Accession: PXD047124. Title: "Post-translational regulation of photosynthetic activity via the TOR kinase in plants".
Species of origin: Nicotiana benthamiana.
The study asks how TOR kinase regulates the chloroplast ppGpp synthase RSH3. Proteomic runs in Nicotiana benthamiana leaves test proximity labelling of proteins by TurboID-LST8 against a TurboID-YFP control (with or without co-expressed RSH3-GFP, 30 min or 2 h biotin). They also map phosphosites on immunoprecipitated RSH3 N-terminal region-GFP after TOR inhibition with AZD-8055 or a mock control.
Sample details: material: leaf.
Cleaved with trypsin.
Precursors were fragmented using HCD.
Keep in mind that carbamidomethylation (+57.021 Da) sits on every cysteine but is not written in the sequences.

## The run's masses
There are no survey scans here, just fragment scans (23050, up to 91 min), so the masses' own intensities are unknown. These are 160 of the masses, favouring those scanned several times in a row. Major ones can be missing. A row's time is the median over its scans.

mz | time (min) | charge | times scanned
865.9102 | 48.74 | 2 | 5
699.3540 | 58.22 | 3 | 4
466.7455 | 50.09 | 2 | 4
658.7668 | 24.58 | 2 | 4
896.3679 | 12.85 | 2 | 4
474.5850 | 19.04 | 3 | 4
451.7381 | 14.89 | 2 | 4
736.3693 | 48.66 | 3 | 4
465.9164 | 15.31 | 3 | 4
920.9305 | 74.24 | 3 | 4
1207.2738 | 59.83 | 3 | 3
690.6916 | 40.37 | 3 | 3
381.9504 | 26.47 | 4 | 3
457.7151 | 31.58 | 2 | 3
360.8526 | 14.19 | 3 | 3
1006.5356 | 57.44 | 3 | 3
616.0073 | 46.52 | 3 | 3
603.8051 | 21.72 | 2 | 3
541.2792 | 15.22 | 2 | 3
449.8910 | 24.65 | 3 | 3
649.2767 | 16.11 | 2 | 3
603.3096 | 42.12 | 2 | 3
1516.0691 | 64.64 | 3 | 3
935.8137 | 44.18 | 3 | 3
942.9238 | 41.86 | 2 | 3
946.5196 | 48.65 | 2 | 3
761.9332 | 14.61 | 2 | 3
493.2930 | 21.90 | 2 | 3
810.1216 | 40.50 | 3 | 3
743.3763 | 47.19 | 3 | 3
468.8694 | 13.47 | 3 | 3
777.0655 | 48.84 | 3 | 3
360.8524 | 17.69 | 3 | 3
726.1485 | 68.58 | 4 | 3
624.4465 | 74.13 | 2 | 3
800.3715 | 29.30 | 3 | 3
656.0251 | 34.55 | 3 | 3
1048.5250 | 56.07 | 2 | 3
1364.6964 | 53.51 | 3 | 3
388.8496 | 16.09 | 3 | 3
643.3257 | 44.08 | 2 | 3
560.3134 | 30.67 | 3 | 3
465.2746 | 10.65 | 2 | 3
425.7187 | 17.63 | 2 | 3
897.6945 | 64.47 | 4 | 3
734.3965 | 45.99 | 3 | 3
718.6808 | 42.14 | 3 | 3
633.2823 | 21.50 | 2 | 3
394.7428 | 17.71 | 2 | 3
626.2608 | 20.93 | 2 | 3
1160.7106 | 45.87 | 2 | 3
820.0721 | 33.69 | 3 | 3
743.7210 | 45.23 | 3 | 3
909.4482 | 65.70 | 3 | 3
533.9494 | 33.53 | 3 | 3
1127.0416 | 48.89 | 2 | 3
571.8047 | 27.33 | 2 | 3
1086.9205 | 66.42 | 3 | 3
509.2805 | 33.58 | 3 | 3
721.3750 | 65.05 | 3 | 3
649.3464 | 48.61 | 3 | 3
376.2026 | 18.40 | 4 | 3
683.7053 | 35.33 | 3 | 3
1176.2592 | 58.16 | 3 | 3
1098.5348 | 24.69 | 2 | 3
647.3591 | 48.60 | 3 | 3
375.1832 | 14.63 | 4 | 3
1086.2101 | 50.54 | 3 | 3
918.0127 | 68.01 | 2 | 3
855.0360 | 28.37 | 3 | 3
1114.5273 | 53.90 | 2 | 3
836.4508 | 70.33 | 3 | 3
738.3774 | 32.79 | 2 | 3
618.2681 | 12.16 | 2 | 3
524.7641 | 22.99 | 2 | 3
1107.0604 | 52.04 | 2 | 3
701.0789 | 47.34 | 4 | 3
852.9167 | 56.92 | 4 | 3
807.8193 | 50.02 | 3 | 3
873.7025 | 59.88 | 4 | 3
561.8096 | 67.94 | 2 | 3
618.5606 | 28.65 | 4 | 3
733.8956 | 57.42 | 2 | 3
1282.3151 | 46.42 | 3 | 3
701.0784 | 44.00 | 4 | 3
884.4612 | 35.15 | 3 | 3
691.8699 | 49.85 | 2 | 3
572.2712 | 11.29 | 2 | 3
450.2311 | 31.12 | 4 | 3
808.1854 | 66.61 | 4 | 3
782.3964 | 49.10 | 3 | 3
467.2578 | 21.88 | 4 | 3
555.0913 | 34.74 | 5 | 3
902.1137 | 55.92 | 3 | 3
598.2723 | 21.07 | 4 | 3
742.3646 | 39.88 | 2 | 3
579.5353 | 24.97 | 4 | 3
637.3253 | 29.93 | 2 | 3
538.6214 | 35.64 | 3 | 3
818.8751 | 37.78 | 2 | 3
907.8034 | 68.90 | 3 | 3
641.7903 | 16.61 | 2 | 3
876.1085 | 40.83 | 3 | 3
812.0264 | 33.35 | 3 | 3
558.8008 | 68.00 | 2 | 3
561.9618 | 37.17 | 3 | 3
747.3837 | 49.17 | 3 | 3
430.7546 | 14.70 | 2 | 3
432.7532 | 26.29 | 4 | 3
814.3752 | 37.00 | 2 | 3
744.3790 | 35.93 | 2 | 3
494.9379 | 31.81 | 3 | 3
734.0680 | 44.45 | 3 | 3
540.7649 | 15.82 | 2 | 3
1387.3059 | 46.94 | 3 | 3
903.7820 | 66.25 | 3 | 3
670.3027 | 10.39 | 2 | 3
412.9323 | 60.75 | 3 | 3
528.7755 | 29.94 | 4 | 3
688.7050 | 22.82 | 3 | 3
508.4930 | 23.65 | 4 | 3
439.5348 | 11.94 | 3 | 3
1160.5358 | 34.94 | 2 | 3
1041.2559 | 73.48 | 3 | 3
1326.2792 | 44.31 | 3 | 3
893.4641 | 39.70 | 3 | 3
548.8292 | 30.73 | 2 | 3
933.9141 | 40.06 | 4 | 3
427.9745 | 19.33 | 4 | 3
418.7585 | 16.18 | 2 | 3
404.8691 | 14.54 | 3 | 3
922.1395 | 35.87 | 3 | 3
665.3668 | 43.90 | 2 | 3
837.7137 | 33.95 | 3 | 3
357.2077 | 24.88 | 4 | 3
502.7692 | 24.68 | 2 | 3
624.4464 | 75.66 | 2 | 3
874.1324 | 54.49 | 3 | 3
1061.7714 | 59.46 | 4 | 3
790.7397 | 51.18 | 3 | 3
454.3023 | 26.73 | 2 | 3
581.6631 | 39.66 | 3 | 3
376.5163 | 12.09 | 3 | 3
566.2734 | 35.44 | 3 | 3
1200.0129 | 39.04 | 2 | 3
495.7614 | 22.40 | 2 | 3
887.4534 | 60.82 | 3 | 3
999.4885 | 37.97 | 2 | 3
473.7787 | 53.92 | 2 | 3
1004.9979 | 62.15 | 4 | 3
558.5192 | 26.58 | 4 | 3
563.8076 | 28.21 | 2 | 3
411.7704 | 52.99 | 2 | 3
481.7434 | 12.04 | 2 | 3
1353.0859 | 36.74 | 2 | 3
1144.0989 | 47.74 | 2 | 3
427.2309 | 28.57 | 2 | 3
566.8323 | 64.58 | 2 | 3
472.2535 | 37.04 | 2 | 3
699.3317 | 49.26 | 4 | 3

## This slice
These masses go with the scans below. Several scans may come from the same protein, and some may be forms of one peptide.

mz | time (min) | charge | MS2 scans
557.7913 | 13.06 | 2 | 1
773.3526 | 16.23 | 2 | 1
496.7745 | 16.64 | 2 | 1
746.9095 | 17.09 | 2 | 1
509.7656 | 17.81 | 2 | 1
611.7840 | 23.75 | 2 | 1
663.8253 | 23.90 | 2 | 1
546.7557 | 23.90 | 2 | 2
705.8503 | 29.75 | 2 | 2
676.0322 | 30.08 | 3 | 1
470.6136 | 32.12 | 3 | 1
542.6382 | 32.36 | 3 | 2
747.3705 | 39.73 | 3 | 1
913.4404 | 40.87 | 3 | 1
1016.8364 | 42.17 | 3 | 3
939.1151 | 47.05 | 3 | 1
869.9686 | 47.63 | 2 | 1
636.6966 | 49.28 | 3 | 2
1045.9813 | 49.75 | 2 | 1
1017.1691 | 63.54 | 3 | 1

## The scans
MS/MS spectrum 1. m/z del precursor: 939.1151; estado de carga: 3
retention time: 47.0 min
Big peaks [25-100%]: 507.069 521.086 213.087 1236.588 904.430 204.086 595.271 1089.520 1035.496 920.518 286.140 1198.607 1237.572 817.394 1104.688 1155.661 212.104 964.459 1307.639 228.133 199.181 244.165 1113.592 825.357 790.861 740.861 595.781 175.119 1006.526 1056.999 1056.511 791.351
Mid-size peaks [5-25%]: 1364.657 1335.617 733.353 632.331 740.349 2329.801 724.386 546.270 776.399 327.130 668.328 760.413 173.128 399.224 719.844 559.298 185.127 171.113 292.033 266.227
Assignments: 668.328 is y13++, 733.353 is y14-NH3++, 740.349 is b13++, 817.394 is y8, 904.430 is y9, 1006.526 is b9, 1056.511 is y19++, 1089.520 is y11, 1236.588 is y12
Sequence: SGPYGQIFRPDNFVFGQSGAGNNWAK selected as M+1 - tentative / SGPYGQIFRPDN[+0.9840]FVFGQSGAGNNWAK - doubtful
The 1 Da shift has two readings: isotope or deamidation.

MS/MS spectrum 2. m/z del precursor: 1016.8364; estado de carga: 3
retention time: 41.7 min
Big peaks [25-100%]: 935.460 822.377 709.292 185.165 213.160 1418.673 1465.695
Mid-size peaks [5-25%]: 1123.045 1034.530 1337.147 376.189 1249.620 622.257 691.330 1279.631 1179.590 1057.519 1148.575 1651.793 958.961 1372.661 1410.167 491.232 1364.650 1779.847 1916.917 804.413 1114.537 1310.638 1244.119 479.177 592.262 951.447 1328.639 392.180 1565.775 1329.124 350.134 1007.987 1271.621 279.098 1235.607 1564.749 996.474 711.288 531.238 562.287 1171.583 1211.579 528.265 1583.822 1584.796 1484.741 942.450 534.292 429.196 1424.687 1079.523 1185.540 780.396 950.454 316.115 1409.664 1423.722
Assignments: 185.165 is a2, 213.160 is b2, 279.098 is internal-YD, 316.115 is internal-DAE, 350.134 is internal-YDA, 376.189 is y3, 392.180 is internal-LYD, 429.196 is internal-DAEI, 479.177 is internal-YDAE, 534.292 is a5, 562.287 is b5, 622.257 is y5, 691.330 is b6, 709.292 is y6, 804.413 is b7, 822.377 is y7, 935.460 is y8, 942.450 is b17-NH3++, 950.454 is y17-NH3++, 958.961 is y17++, 1007.987 is b18++, 1034.530 is y9, 1057.519 is b19++, 1079.523 is y19++, 1114.537 is y20-NH3++, 1123.045 is y20++, 1148.575 is y10, 1179.590 is y21++, 1235.607 is y22-NH3++, 1244.119 is y22++, 1249.620 is y11, 1279.631 is b23++, 1328.639 is b24-NH3++, 1337.147 is b24++, 1364.650 is y12, 1409.664 is y25-H2O++, 1410.167 is y25-NH3++, 1418.673 is y25++, 1465.695 is y13, 1484.741 is b13, 1564.749 is y14, 1583.822 is b14, 1651.793 is y15, 1779.847 is y16, 1916.917 is y17
Sequence: VLYDAEISQIHQSVTDTNVILSMDNSR - confident

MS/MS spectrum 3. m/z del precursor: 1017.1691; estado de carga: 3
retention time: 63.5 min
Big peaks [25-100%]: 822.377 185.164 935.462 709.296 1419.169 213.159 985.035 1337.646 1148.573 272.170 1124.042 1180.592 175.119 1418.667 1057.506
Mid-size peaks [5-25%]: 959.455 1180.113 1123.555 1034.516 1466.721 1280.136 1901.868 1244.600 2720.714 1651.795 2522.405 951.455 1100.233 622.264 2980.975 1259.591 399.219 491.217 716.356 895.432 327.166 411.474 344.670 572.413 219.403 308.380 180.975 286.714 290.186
Against scan 2, this peptide measures about 1.00 Da heavier. Recurring here: scan 2's b2, y5, y6, y7, y8, y9, y10 and y15. Shifted by that mass, divided by the ion's charge: scan 2's b23++ to 1280.136, b24++ to 1337.646, y17++ to 959.455, y20++ to 1123.555, y22++ to 1244.600.
Assignments: 175.119 is y1, 185.164 is a2, 213.159 is b2, 491.217 is y4, 622.264 is y5, 709.296 is y6, 822.377 is y7, 935.462 is y8, 951.455 is b17++, 959.455 is y17++, 1034.516 is y9, 1123.555 is y20++, 1148.573 is y10, 1244.600 is y22++, 1280.136 is b23++, 1337.646 is b24++, 1419.169 is y25++, 1466.721 is y26-H2O++, 1651.795 is y15
Sequence: VLYDAEISQIHQ[+0.9840]SVTDTNVILSMDNSR - fairly confident

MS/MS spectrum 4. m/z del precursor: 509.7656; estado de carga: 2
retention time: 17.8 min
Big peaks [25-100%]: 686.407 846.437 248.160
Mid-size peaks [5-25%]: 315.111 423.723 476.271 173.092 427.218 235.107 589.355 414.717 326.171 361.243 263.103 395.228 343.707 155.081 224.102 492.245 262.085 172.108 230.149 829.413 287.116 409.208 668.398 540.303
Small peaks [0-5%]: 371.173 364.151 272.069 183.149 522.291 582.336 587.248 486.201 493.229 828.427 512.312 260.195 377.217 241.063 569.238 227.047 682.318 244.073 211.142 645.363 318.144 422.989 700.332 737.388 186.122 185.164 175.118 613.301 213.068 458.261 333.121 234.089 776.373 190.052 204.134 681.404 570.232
Assignments: 155.081 is b2-H2O, 173.092 is b2, 183.149 is internal-PI-CO, 211.142 is internal-PI, 234.089 is internal-TC-CO, 244.073 is internal-TC-H2O, 260.195 is y2, 262.085 is internal-TC, 315.111 is b3-H2O, 326.171 is internal-PID, 333.121 is b3, 343.707 is y6++, 361.243 is y3, 371.173 is internal-CPI, 414.717 is y7-H2O++, 423.723 is y7++, 427.218 is internal-PIDT, 458.261 is y4-H2O, 476.271 is y4, 486.201 is internal-CPID, 540.303 is internal-PIDTL, 589.355 is y5, 668.398 is y6-H2O, 686.407 is y6, 828.427 is y7-H2O, 829.413 is y7-NH3, 846.437 is y7
Sequence: ATCPIDTLK - confident

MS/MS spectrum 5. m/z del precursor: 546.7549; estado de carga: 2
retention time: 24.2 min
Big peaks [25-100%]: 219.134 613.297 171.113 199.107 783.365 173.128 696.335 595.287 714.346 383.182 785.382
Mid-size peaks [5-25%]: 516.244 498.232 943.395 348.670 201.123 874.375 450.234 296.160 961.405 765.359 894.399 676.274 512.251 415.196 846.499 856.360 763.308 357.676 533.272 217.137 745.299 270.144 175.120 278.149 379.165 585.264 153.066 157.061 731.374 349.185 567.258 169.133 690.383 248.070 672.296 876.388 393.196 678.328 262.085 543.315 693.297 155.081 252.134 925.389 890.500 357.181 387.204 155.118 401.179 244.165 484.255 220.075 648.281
Assignments: 155.081 is internal-PG, 171.113 is a2, 199.107 is b2, 201.123 is y2-H2O, 219.134 is y2, 220.075 is internal-CS-CO, 248.070 is internal-CS, 252.134 is internal-PPG, 262.085 is internal-TC, 278.149 is b3-H2O, 296.160 is b3, 349.185 is internal-PPPG, 379.165 is y3, 415.196 is internal-PPGY, 450.234 is b5, 512.251 is internal-PPPGY, 516.244 is internal-PPGYT, 595.287 is b6-H2O, 613.297 is b6, 676.274 is internal-PPGYTC, 696.335 is b7-H2O, 714.346 is b7, 856.360 is b8-H2O, 874.375 is b8, 876.388 is y8-H2O, 894.399 is y8, 943.395 is b9-H2O, 961.405 is b9
Sequence: TPPPGYTCSL - confident

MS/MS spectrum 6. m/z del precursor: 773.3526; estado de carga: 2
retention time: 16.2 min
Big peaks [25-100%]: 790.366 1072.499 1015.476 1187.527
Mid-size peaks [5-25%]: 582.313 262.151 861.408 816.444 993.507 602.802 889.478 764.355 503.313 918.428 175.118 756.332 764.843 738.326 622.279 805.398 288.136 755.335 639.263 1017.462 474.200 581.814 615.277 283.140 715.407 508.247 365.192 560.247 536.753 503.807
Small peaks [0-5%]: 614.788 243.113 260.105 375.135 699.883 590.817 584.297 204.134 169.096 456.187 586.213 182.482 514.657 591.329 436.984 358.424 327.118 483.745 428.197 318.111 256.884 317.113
Assignments: 169.096 is internal-AP, 175.118 is y1, 260.105 is internal-GMA, 262.151 is y2, 283.140 is internal-GPGA, 288.136 is b3, 318.111 is internal-MAD, 375.135 is internal-GMAD, 456.187 is b5-H2O, 474.200 is b5, 508.247 is y11++, 536.753 is y12++, 622.279 is y6, 738.326 is b9-H2O, 756.332 is b9, 764.843 is p-NH3++, 790.366 is y8, 861.408 is y9, 918.428 is y10, 1015.476 is y11, 1072.499 is y12, 1187.527 is y13
Sequence: VGMADGPGAPASGTDSR - confident

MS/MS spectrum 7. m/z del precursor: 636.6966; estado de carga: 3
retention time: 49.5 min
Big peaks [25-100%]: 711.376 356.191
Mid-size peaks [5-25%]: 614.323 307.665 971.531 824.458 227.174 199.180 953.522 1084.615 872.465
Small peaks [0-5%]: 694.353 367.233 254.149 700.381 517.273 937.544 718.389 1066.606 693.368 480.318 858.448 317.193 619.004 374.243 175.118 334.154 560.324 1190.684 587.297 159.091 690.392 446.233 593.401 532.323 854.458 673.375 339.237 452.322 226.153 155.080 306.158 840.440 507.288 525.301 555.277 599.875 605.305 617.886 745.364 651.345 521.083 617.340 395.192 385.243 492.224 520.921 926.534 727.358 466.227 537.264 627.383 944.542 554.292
Assignments: nothing assigned
Sequence: not identified

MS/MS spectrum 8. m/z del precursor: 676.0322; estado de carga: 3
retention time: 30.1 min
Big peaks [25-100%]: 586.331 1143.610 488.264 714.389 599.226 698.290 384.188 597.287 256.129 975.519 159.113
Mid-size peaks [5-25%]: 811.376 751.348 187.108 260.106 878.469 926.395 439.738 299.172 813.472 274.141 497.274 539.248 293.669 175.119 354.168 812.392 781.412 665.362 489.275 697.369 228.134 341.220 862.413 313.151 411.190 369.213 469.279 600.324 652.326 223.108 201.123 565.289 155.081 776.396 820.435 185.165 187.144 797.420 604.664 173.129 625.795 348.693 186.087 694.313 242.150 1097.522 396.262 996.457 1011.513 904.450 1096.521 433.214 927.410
Assignments: 159.113 is a2, 175.119 is y1, 187.108 is b2, 256.129 is b3-H2O, 274.141 is b3, 313.151 is internal-PSQ, 369.213 is b4-H2O, 384.188 is internal-PSQA, 439.738 is y8++, 488.264 is y9++, 497.274 is internal-PSQAL, 781.412 is y7, 820.435 is y16++, 878.469 is y8, 975.519 is y9, 1143.610 is y11
Sequence: SVSLPSQALPAPPPGHMAIR - fairly confident

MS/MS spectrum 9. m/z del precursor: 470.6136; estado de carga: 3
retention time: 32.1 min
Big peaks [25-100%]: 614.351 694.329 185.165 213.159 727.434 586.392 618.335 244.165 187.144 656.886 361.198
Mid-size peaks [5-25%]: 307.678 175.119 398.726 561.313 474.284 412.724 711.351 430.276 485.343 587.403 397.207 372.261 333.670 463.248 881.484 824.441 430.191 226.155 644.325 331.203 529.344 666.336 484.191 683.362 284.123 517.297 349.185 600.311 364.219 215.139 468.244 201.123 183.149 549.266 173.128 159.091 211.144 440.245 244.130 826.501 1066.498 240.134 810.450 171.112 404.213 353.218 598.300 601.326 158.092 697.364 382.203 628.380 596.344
Assignments: 158.092 is y1-NH3, 175.119 is y1, 331.203 is y3, 349.185 is b7++, 397.207 is b8-NH3++, 430.276 is y4, 529.344 is y5, 628.380 is y12++, 656.886 is y13++, 697.364 is b7, 810.450 is b8, 881.484 is b9
Sequence: PGTIRGDLAVVVGR - fairly confident

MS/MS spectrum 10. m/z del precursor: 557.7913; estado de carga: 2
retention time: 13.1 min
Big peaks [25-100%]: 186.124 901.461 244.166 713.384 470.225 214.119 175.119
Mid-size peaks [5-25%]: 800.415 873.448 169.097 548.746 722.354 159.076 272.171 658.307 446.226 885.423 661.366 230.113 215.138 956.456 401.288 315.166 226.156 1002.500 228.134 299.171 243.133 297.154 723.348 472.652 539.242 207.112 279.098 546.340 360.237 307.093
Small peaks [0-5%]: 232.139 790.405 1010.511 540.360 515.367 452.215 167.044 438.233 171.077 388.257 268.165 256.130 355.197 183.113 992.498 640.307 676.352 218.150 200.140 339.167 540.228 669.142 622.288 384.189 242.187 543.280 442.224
Assignments: 169.097 is internal-PA, 186.124 is a2, 214.119 is b2, 226.156 is y2-H2O, 244.166 is y2, 256.130 is internal-SPA, 268.165 is internal-PAV, 297.154 is b3-H2O, 315.166 is b3, 355.197 is internal-SPAV, 384.189 is b4-H2O, 446.226 is y4, 470.225 is internal-PAVSD, 713.384 is y7, 800.415 is y8, 901.461 is y9
Sequence: NVTSPAVSDPK - confident
Probable second peptide in the scan: SAAYYQQGAR (2+), giving 159.076 is b2, 175.119 is y1, 230.113 is b3, 722.354 is y6, 885.423 is y7, 956.456 is y8

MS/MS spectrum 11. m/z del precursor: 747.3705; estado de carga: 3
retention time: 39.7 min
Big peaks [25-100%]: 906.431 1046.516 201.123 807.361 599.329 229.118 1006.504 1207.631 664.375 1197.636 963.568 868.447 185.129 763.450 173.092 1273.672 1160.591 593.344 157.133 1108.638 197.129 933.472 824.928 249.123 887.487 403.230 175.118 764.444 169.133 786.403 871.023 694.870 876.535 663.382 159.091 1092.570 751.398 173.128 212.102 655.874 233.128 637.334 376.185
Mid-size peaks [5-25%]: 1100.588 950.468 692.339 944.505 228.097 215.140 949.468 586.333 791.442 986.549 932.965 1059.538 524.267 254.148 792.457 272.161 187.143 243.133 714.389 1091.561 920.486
Assignments: 201.123 is a2, 229.118 is b2, 376.185 is b3, 637.334 is y11++, 751.398 is y13++, 824.928 is y14++, 868.447 is y15++, 932.965 is y16++, 933.472 is y16++ iso1, 944.505 is y8, 1006.504 is y17++, 1059.538 is y9, 1160.591 is y10, 1273.672 is y11
Sequence: VEFESFDILTDDEVRQGLK - fairly confident

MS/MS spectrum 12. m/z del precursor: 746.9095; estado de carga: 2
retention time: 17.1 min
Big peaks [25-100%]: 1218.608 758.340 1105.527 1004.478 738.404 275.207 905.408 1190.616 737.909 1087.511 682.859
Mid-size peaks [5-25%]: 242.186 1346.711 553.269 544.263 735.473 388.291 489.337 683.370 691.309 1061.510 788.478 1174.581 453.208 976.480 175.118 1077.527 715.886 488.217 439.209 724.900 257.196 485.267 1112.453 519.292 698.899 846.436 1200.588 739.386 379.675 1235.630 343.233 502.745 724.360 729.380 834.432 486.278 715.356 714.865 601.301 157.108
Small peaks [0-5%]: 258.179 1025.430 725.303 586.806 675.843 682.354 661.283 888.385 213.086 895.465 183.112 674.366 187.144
Assignments: 242.186 is internal-LK, 257.196 is y2-H2O, 258.179 is y2-NH3, 275.207 is y2, 343.233 is internal-TLK, 379.675 is b7++, 388.291 is y3, 453.208 is b8++, 489.337 is y4, 502.745 is b9++, 544.263 is b10-H2O++, 553.269 is b10++, 601.301 is b11-NH3++, 735.473 is y6, 737.909 is p-H2O++, 738.404 is p-NH3++, 758.340 is b7, 888.385 is b8-NH3, 905.408 is b8, 976.480 is a9, 1004.478 is b9, 1077.527 is a10, 1087.511 is b10-H2O, 1105.527 is b10, 1190.616 is a11, 1200.588 is b11-H2O, 1218.608 is b11, 1346.711 is b12
Sequence: RTAAENDFVTLKK - confident

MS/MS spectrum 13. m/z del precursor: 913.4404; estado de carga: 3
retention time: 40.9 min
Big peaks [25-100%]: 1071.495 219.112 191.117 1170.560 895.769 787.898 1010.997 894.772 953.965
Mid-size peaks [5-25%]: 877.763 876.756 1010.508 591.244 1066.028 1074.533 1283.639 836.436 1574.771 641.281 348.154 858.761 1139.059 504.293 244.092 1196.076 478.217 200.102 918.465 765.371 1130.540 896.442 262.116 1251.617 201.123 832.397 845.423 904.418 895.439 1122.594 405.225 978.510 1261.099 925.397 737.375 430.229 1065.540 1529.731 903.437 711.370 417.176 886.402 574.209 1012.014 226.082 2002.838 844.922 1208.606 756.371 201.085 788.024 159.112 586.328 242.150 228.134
Assignments: 191.117 is a2, 201.085 is internal-AE, 219.112 is b2, 226.082 is internal-EN-H2O, 242.150 is internal-QL, 244.092 is internal-EN, 262.116 is internal-FN, 348.154 is b3, 405.225 is internal-PGHI, 478.217 is y4, 504.293 is internal-PGHIV, 574.209 is b5-NH3, 591.244 is b5, 641.281 is y5, 787.898 is y14++, 832.397 is b7, 844.922 is y15++, 845.423 is y15++ iso1, 886.402 is b8-NH3, 903.437 is b8, 918.465 is y16++, 953.965 is y17++, 1010.508 is y18++, 1065.540 is y19-H2O++, 1066.028 is y19-NH3++, 1071.495 is y9, 1074.533 is y19++, 1130.540 is y20-NH3++, 1139.059 is y20++, 1170.560 is y10, 1196.076 is y21++, 1251.617 is y22-H2O++, 1283.639 is y11, 1574.771 is y14
Sequence: FAENEQLAFNPGHIVPGLYYSEDK - confident

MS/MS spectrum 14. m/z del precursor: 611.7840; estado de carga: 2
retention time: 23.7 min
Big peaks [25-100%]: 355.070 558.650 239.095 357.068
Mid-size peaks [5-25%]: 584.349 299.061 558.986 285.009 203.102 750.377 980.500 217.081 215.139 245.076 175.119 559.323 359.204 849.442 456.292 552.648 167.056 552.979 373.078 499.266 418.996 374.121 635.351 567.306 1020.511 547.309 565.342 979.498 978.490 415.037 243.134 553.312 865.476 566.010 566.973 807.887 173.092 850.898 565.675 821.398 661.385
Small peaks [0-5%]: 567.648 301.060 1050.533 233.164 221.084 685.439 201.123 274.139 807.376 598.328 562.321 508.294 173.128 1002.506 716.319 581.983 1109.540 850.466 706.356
Assignments: 175.119 is y1, 217.081 is a2, 245.076 is b2, 359.204 is y3, 374.121 is b3, 635.351 is y5, 750.377 is y6, 849.442 is y7, 978.490 is y8, 979.498 is y8 iso1
Sequence: DEEVDYLPSR - confident
Probable second peptide in the scan: IEDGFVSTGGIK (2+), giving 243.134 is b2, 562.321 is y6, 661.385 is y7, 865.476 is y9, 980.500 is y10, 1109.540 is y11

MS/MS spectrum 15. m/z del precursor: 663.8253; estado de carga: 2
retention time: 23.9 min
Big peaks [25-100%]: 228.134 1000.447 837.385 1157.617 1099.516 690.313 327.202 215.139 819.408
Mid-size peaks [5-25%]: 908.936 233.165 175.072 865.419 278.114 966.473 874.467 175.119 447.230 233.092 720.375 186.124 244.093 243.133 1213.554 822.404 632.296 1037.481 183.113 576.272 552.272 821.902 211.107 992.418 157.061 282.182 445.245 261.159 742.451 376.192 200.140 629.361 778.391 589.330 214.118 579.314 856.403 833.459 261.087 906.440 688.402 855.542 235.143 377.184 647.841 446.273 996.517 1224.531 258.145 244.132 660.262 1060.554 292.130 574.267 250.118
Assignments: 175.119 is y1, 186.124 is internal-NV-CO, 200.140 is a2, 211.107 is b2-NH3, 214.118 is internal-NV, 228.134 is b2, 244.093 is internal-NE, 327.202 is b3, 376.192 is y4, 377.184 is internal-NVY, 447.230 is y5, 576.272 is y6, 690.313 is y7, 837.385 is y8, 1000.447 is y9, 1099.516 is y10, 1213.554 is y11
Sequence: INVYFNEASGGR - confident

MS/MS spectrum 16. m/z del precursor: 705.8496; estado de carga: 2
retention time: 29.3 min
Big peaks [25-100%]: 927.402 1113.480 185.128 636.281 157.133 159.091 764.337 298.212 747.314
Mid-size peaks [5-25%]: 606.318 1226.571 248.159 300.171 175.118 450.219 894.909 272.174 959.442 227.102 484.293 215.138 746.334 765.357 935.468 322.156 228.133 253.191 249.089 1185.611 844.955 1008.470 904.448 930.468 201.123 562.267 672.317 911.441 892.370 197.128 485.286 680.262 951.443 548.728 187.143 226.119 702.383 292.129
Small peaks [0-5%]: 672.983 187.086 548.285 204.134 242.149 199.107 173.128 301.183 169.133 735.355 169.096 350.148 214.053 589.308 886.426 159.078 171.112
Assignments: 157.133 is a2, 159.091 is W immonium, 185.128 is b2, 248.159 is y2, 272.174 is internal-LW-CO, 292.129 is internal-YQ, 298.212 is b3, 300.171 is internal-LW, 322.156 is internal-WY-CO, 350.148 is internal-WY, 450.219 is y4, 484.293 is b4, 548.728 is y9-NH3++, 636.281 is y6, 746.334 is y7-H2O, 747.314 is y7-NH3, 764.337 is y7, 927.402 is y8, 1113.480 is y9, 1226.571 is y10
Sequence: ALLWYQGESDTK - confident

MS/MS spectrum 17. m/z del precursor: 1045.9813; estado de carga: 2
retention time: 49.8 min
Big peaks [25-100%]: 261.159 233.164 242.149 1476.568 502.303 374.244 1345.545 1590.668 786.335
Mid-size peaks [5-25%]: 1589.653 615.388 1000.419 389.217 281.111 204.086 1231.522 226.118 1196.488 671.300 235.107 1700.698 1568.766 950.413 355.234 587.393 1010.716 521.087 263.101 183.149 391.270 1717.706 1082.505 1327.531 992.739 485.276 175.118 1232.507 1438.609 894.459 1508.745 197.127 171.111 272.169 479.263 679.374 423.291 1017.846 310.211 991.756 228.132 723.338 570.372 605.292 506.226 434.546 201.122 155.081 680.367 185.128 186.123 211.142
Assignments: 233.164 is a2, 242.149 is internal-IQ, 261.159 is b2, 263.101 is y2-H2O, 281.111 is y2, 355.234 is internal-IQI, 374.244 is b3, 389.217 is internal-FIQ, 485.276 is b4-NH3, 502.303 is b4, 587.393 is a5, 615.388 is b5, 671.300 is y5, 786.335 is y6, 1000.419 is y8, 1327.531 is y11-H2O, 1345.545 is y11, 1476.568 is y12, 1589.653 is y13, 1590.668 is y13 iso1, 1700.698 is y14-NH3, 1717.706 is y14
Sequence: LFIQIMDTEDVDKFDFD - confident

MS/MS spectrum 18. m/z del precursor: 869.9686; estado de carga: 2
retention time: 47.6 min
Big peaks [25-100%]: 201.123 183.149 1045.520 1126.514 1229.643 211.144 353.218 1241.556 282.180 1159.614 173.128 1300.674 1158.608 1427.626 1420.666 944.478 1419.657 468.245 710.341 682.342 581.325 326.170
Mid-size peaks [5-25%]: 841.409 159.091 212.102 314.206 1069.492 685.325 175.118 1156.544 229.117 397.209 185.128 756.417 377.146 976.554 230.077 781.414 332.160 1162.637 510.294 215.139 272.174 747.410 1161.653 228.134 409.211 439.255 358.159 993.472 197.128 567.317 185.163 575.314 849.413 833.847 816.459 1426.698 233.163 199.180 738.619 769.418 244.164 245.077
Assignments: 201.123 is a2, 229.117 is b2, 282.180 is internal-PLA, 326.170 is b3, 353.218 is internal-PLAA, 439.255 is b4, 468.245 is y4, 510.294 is b5, 567.317 is y5, 581.325 is b6, 682.342 is y6, 747.410 is y14-NH3++, 781.414 is y7, 944.478 is y8, 1045.520 is y9, 1158.608 is y10, 1159.614 is y10 iso1, 1229.643 is y11, 1300.674 is y12
Sequence: DLPLAALTYVDVYSAK - confident

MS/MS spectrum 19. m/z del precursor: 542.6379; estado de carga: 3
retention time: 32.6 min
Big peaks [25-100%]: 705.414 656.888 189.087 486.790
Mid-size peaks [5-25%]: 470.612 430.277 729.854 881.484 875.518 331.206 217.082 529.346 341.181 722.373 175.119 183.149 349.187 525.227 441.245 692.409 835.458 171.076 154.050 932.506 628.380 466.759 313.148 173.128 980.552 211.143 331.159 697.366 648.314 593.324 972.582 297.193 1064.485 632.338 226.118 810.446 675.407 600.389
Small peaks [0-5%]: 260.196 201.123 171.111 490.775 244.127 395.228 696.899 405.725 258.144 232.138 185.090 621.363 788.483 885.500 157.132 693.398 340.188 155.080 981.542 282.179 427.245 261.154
Relative to scan 9, this peptide measures about 216.07 Da heavier. The peaks in common include scan 9's y1, y3, y4, y5, y12++ and y13++.
Assignments: 155.080 is internal-PG, 171.111 is internal-AV, 175.119 is y1, 189.087 is a2, 217.082 is b2, 232.138 is y2, 331.206 is y3, 430.277 is y4, 470.612 is y14+++, 529.346 is y5, 600.389 is y6, 628.380 is y12++, 656.888 is y13++, 696.899 is y14-NH3++, 705.414 is y14++, 885.500 is y9
Sequence: SEPGTIRGDLAVVVGR - confident

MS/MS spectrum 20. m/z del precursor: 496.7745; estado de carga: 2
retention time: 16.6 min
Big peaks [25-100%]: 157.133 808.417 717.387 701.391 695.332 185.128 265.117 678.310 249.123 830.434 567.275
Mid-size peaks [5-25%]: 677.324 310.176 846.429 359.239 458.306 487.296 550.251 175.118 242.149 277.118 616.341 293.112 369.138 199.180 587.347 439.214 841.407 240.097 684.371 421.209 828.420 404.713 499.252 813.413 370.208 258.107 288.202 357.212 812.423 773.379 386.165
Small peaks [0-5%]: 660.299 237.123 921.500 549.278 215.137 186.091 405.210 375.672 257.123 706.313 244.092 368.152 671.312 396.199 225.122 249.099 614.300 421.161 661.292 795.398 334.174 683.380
Assignments: 157.133 is a2, 185.128 is b2, 240.097 is internal-QE-H2O, 242.149 is internal-IQ, 257.123 is internal-QQ, 258.107 is internal-QE, 310.176 is y2, 368.152 is internal-QQE-H2O, 370.208 is internal-IQQ, 386.165 is internal-QQE, 396.199 is y6-NH3++, 404.713 is y6++, 421.209 is y3-H2O, 439.214 is y3, 499.252 is internal-IQQE, 550.251 is y4-NH3, 567.275 is y4, 677.324 is y5-H2O, 678.310 is y5-NH3, 695.332 is y5, 808.417 is y6, 828.420 is b7-H2O, 846.429 is b7, 921.500 is y7
Sequence: ALIQQEYK - confident
Probable second peptide in the scan: YENEVALR (2+), giving 175.118 is y1, 288.202 is y2, 293.112 is b2, 359.239 is y3, 458.306 is y4, 587.347 is y5, 701.391 is y6, 830.434 is y7

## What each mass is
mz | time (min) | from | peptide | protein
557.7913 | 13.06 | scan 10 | NVTSPAVSDPK | SH3 domain-containing protein C23A1.17-like (A0A1U7VVU1)
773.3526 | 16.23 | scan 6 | VGMADGPGAPASGTDSR | Ribonuclease (A0A1U7WAW0)
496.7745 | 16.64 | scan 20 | ALIQQEYK | a variant or close relative of Annexin (A0A1S3ZQZ9)
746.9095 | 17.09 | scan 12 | RTAAENDFVTLKK | KRT2 of Homo sapiens (or a close relative), a contaminant
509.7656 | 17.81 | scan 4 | ATCPIDTLK | Repetitive proline-rich cell wall protein 1 (A0A1U7Y3P3)
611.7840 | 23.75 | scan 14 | DEEVDYLPSR | CAT-1
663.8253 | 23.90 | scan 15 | INVYFNEASGGR | a variant or close relative of Tubulin beta chain (A0A1U7VT94)
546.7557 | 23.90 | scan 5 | TPPPGYTCSL | Repetitive proline-rich cell wall protein 1 (A0A1U7Y3P3)
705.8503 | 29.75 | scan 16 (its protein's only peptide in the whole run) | ALLWYQGESDTK | Probable carbohydrate esterase At4g34215 (A0A1U7YK00) (rests on one peptide)
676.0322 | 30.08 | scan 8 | SVSLPSQALPAPPPGHMAIR | U2 snRNP-associated SURP motif-containing protein-like isoform X1 (A0A1U7XUS8)
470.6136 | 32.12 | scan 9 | PGTIRGDLAVVVGR | Nucleoside diphosphate kinase 3 (A0AC58SHZ7)
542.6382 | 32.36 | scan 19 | SEPGTIRGDLAVVVGR | Nucleoside diphosphate kinase 3 (A0AC58SHZ7)
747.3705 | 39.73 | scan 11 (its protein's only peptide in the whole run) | VEFESFDILTDDEVRQGLK | Monothiol glutaredoxin-S17 (A0A1U7VZM4) (rests on one peptide)
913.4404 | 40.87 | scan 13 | FAENEQLAFNPGHIVPGLYYSEDK | CAT-1
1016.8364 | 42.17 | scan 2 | VLYDAEISQIHQSVTDTNVILSMDNSR | KRT2 of Homo sapiens (or a close relative), a contaminant
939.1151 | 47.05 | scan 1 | SGPYGQIFRPDNFVFGQSGAGNNWAK selected as M+1 (uncertain) | a variant or close relative of Tubulin beta chain (A0A1U7VT94), if the peptide is right
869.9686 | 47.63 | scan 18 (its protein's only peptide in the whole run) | DLPLAALTYVDVYSAK | GDSL esterase/lipase At3g26430-like (A0A1U7WZS1) (rests on one peptide)
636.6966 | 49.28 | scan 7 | unassigned | -
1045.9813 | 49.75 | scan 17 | LFIQIMDTEDVDKFDFD | CAT-1
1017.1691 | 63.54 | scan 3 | VLYDAEISQIHQ[+0.9840]SVTDTNVILSMDNSR | KRT2 of Homo sapiens (or a close relative), a contaminant

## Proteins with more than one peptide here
- Scans 2, 3 and 12: 2 peptides of Keratin, type II cytoskeletal 2 epidermal (KRT2, P35908, Homo sapiens), a common contaminant. These scans cover residues 275-287 and 315-341 of its 639 residues.
- Scans 4 and 5: 2 peptides of Repetitive proline-rich cell wall protein 1 (LOC104240277, A0A1U7Y3P3, Nicotiana sylvestris). These scans cover residues 195-203 and 271-280 of its 280 residues.
- Scans 9 and 19: 2 peptides of Nucleoside diphosphate kinase 3 (LOC107782115, A0AC58SHZ7, Nicotiana tabacum). These scans cover residues 182-197 of its 237 residues.
- Scans 13, 14 and 17: 3 peptides of Catalase isozyme 1 (CAT-1, P49319, Nicotiana tabacum). These scans cover residues 269-285, 316-339 and 387-396 of its 492 residues.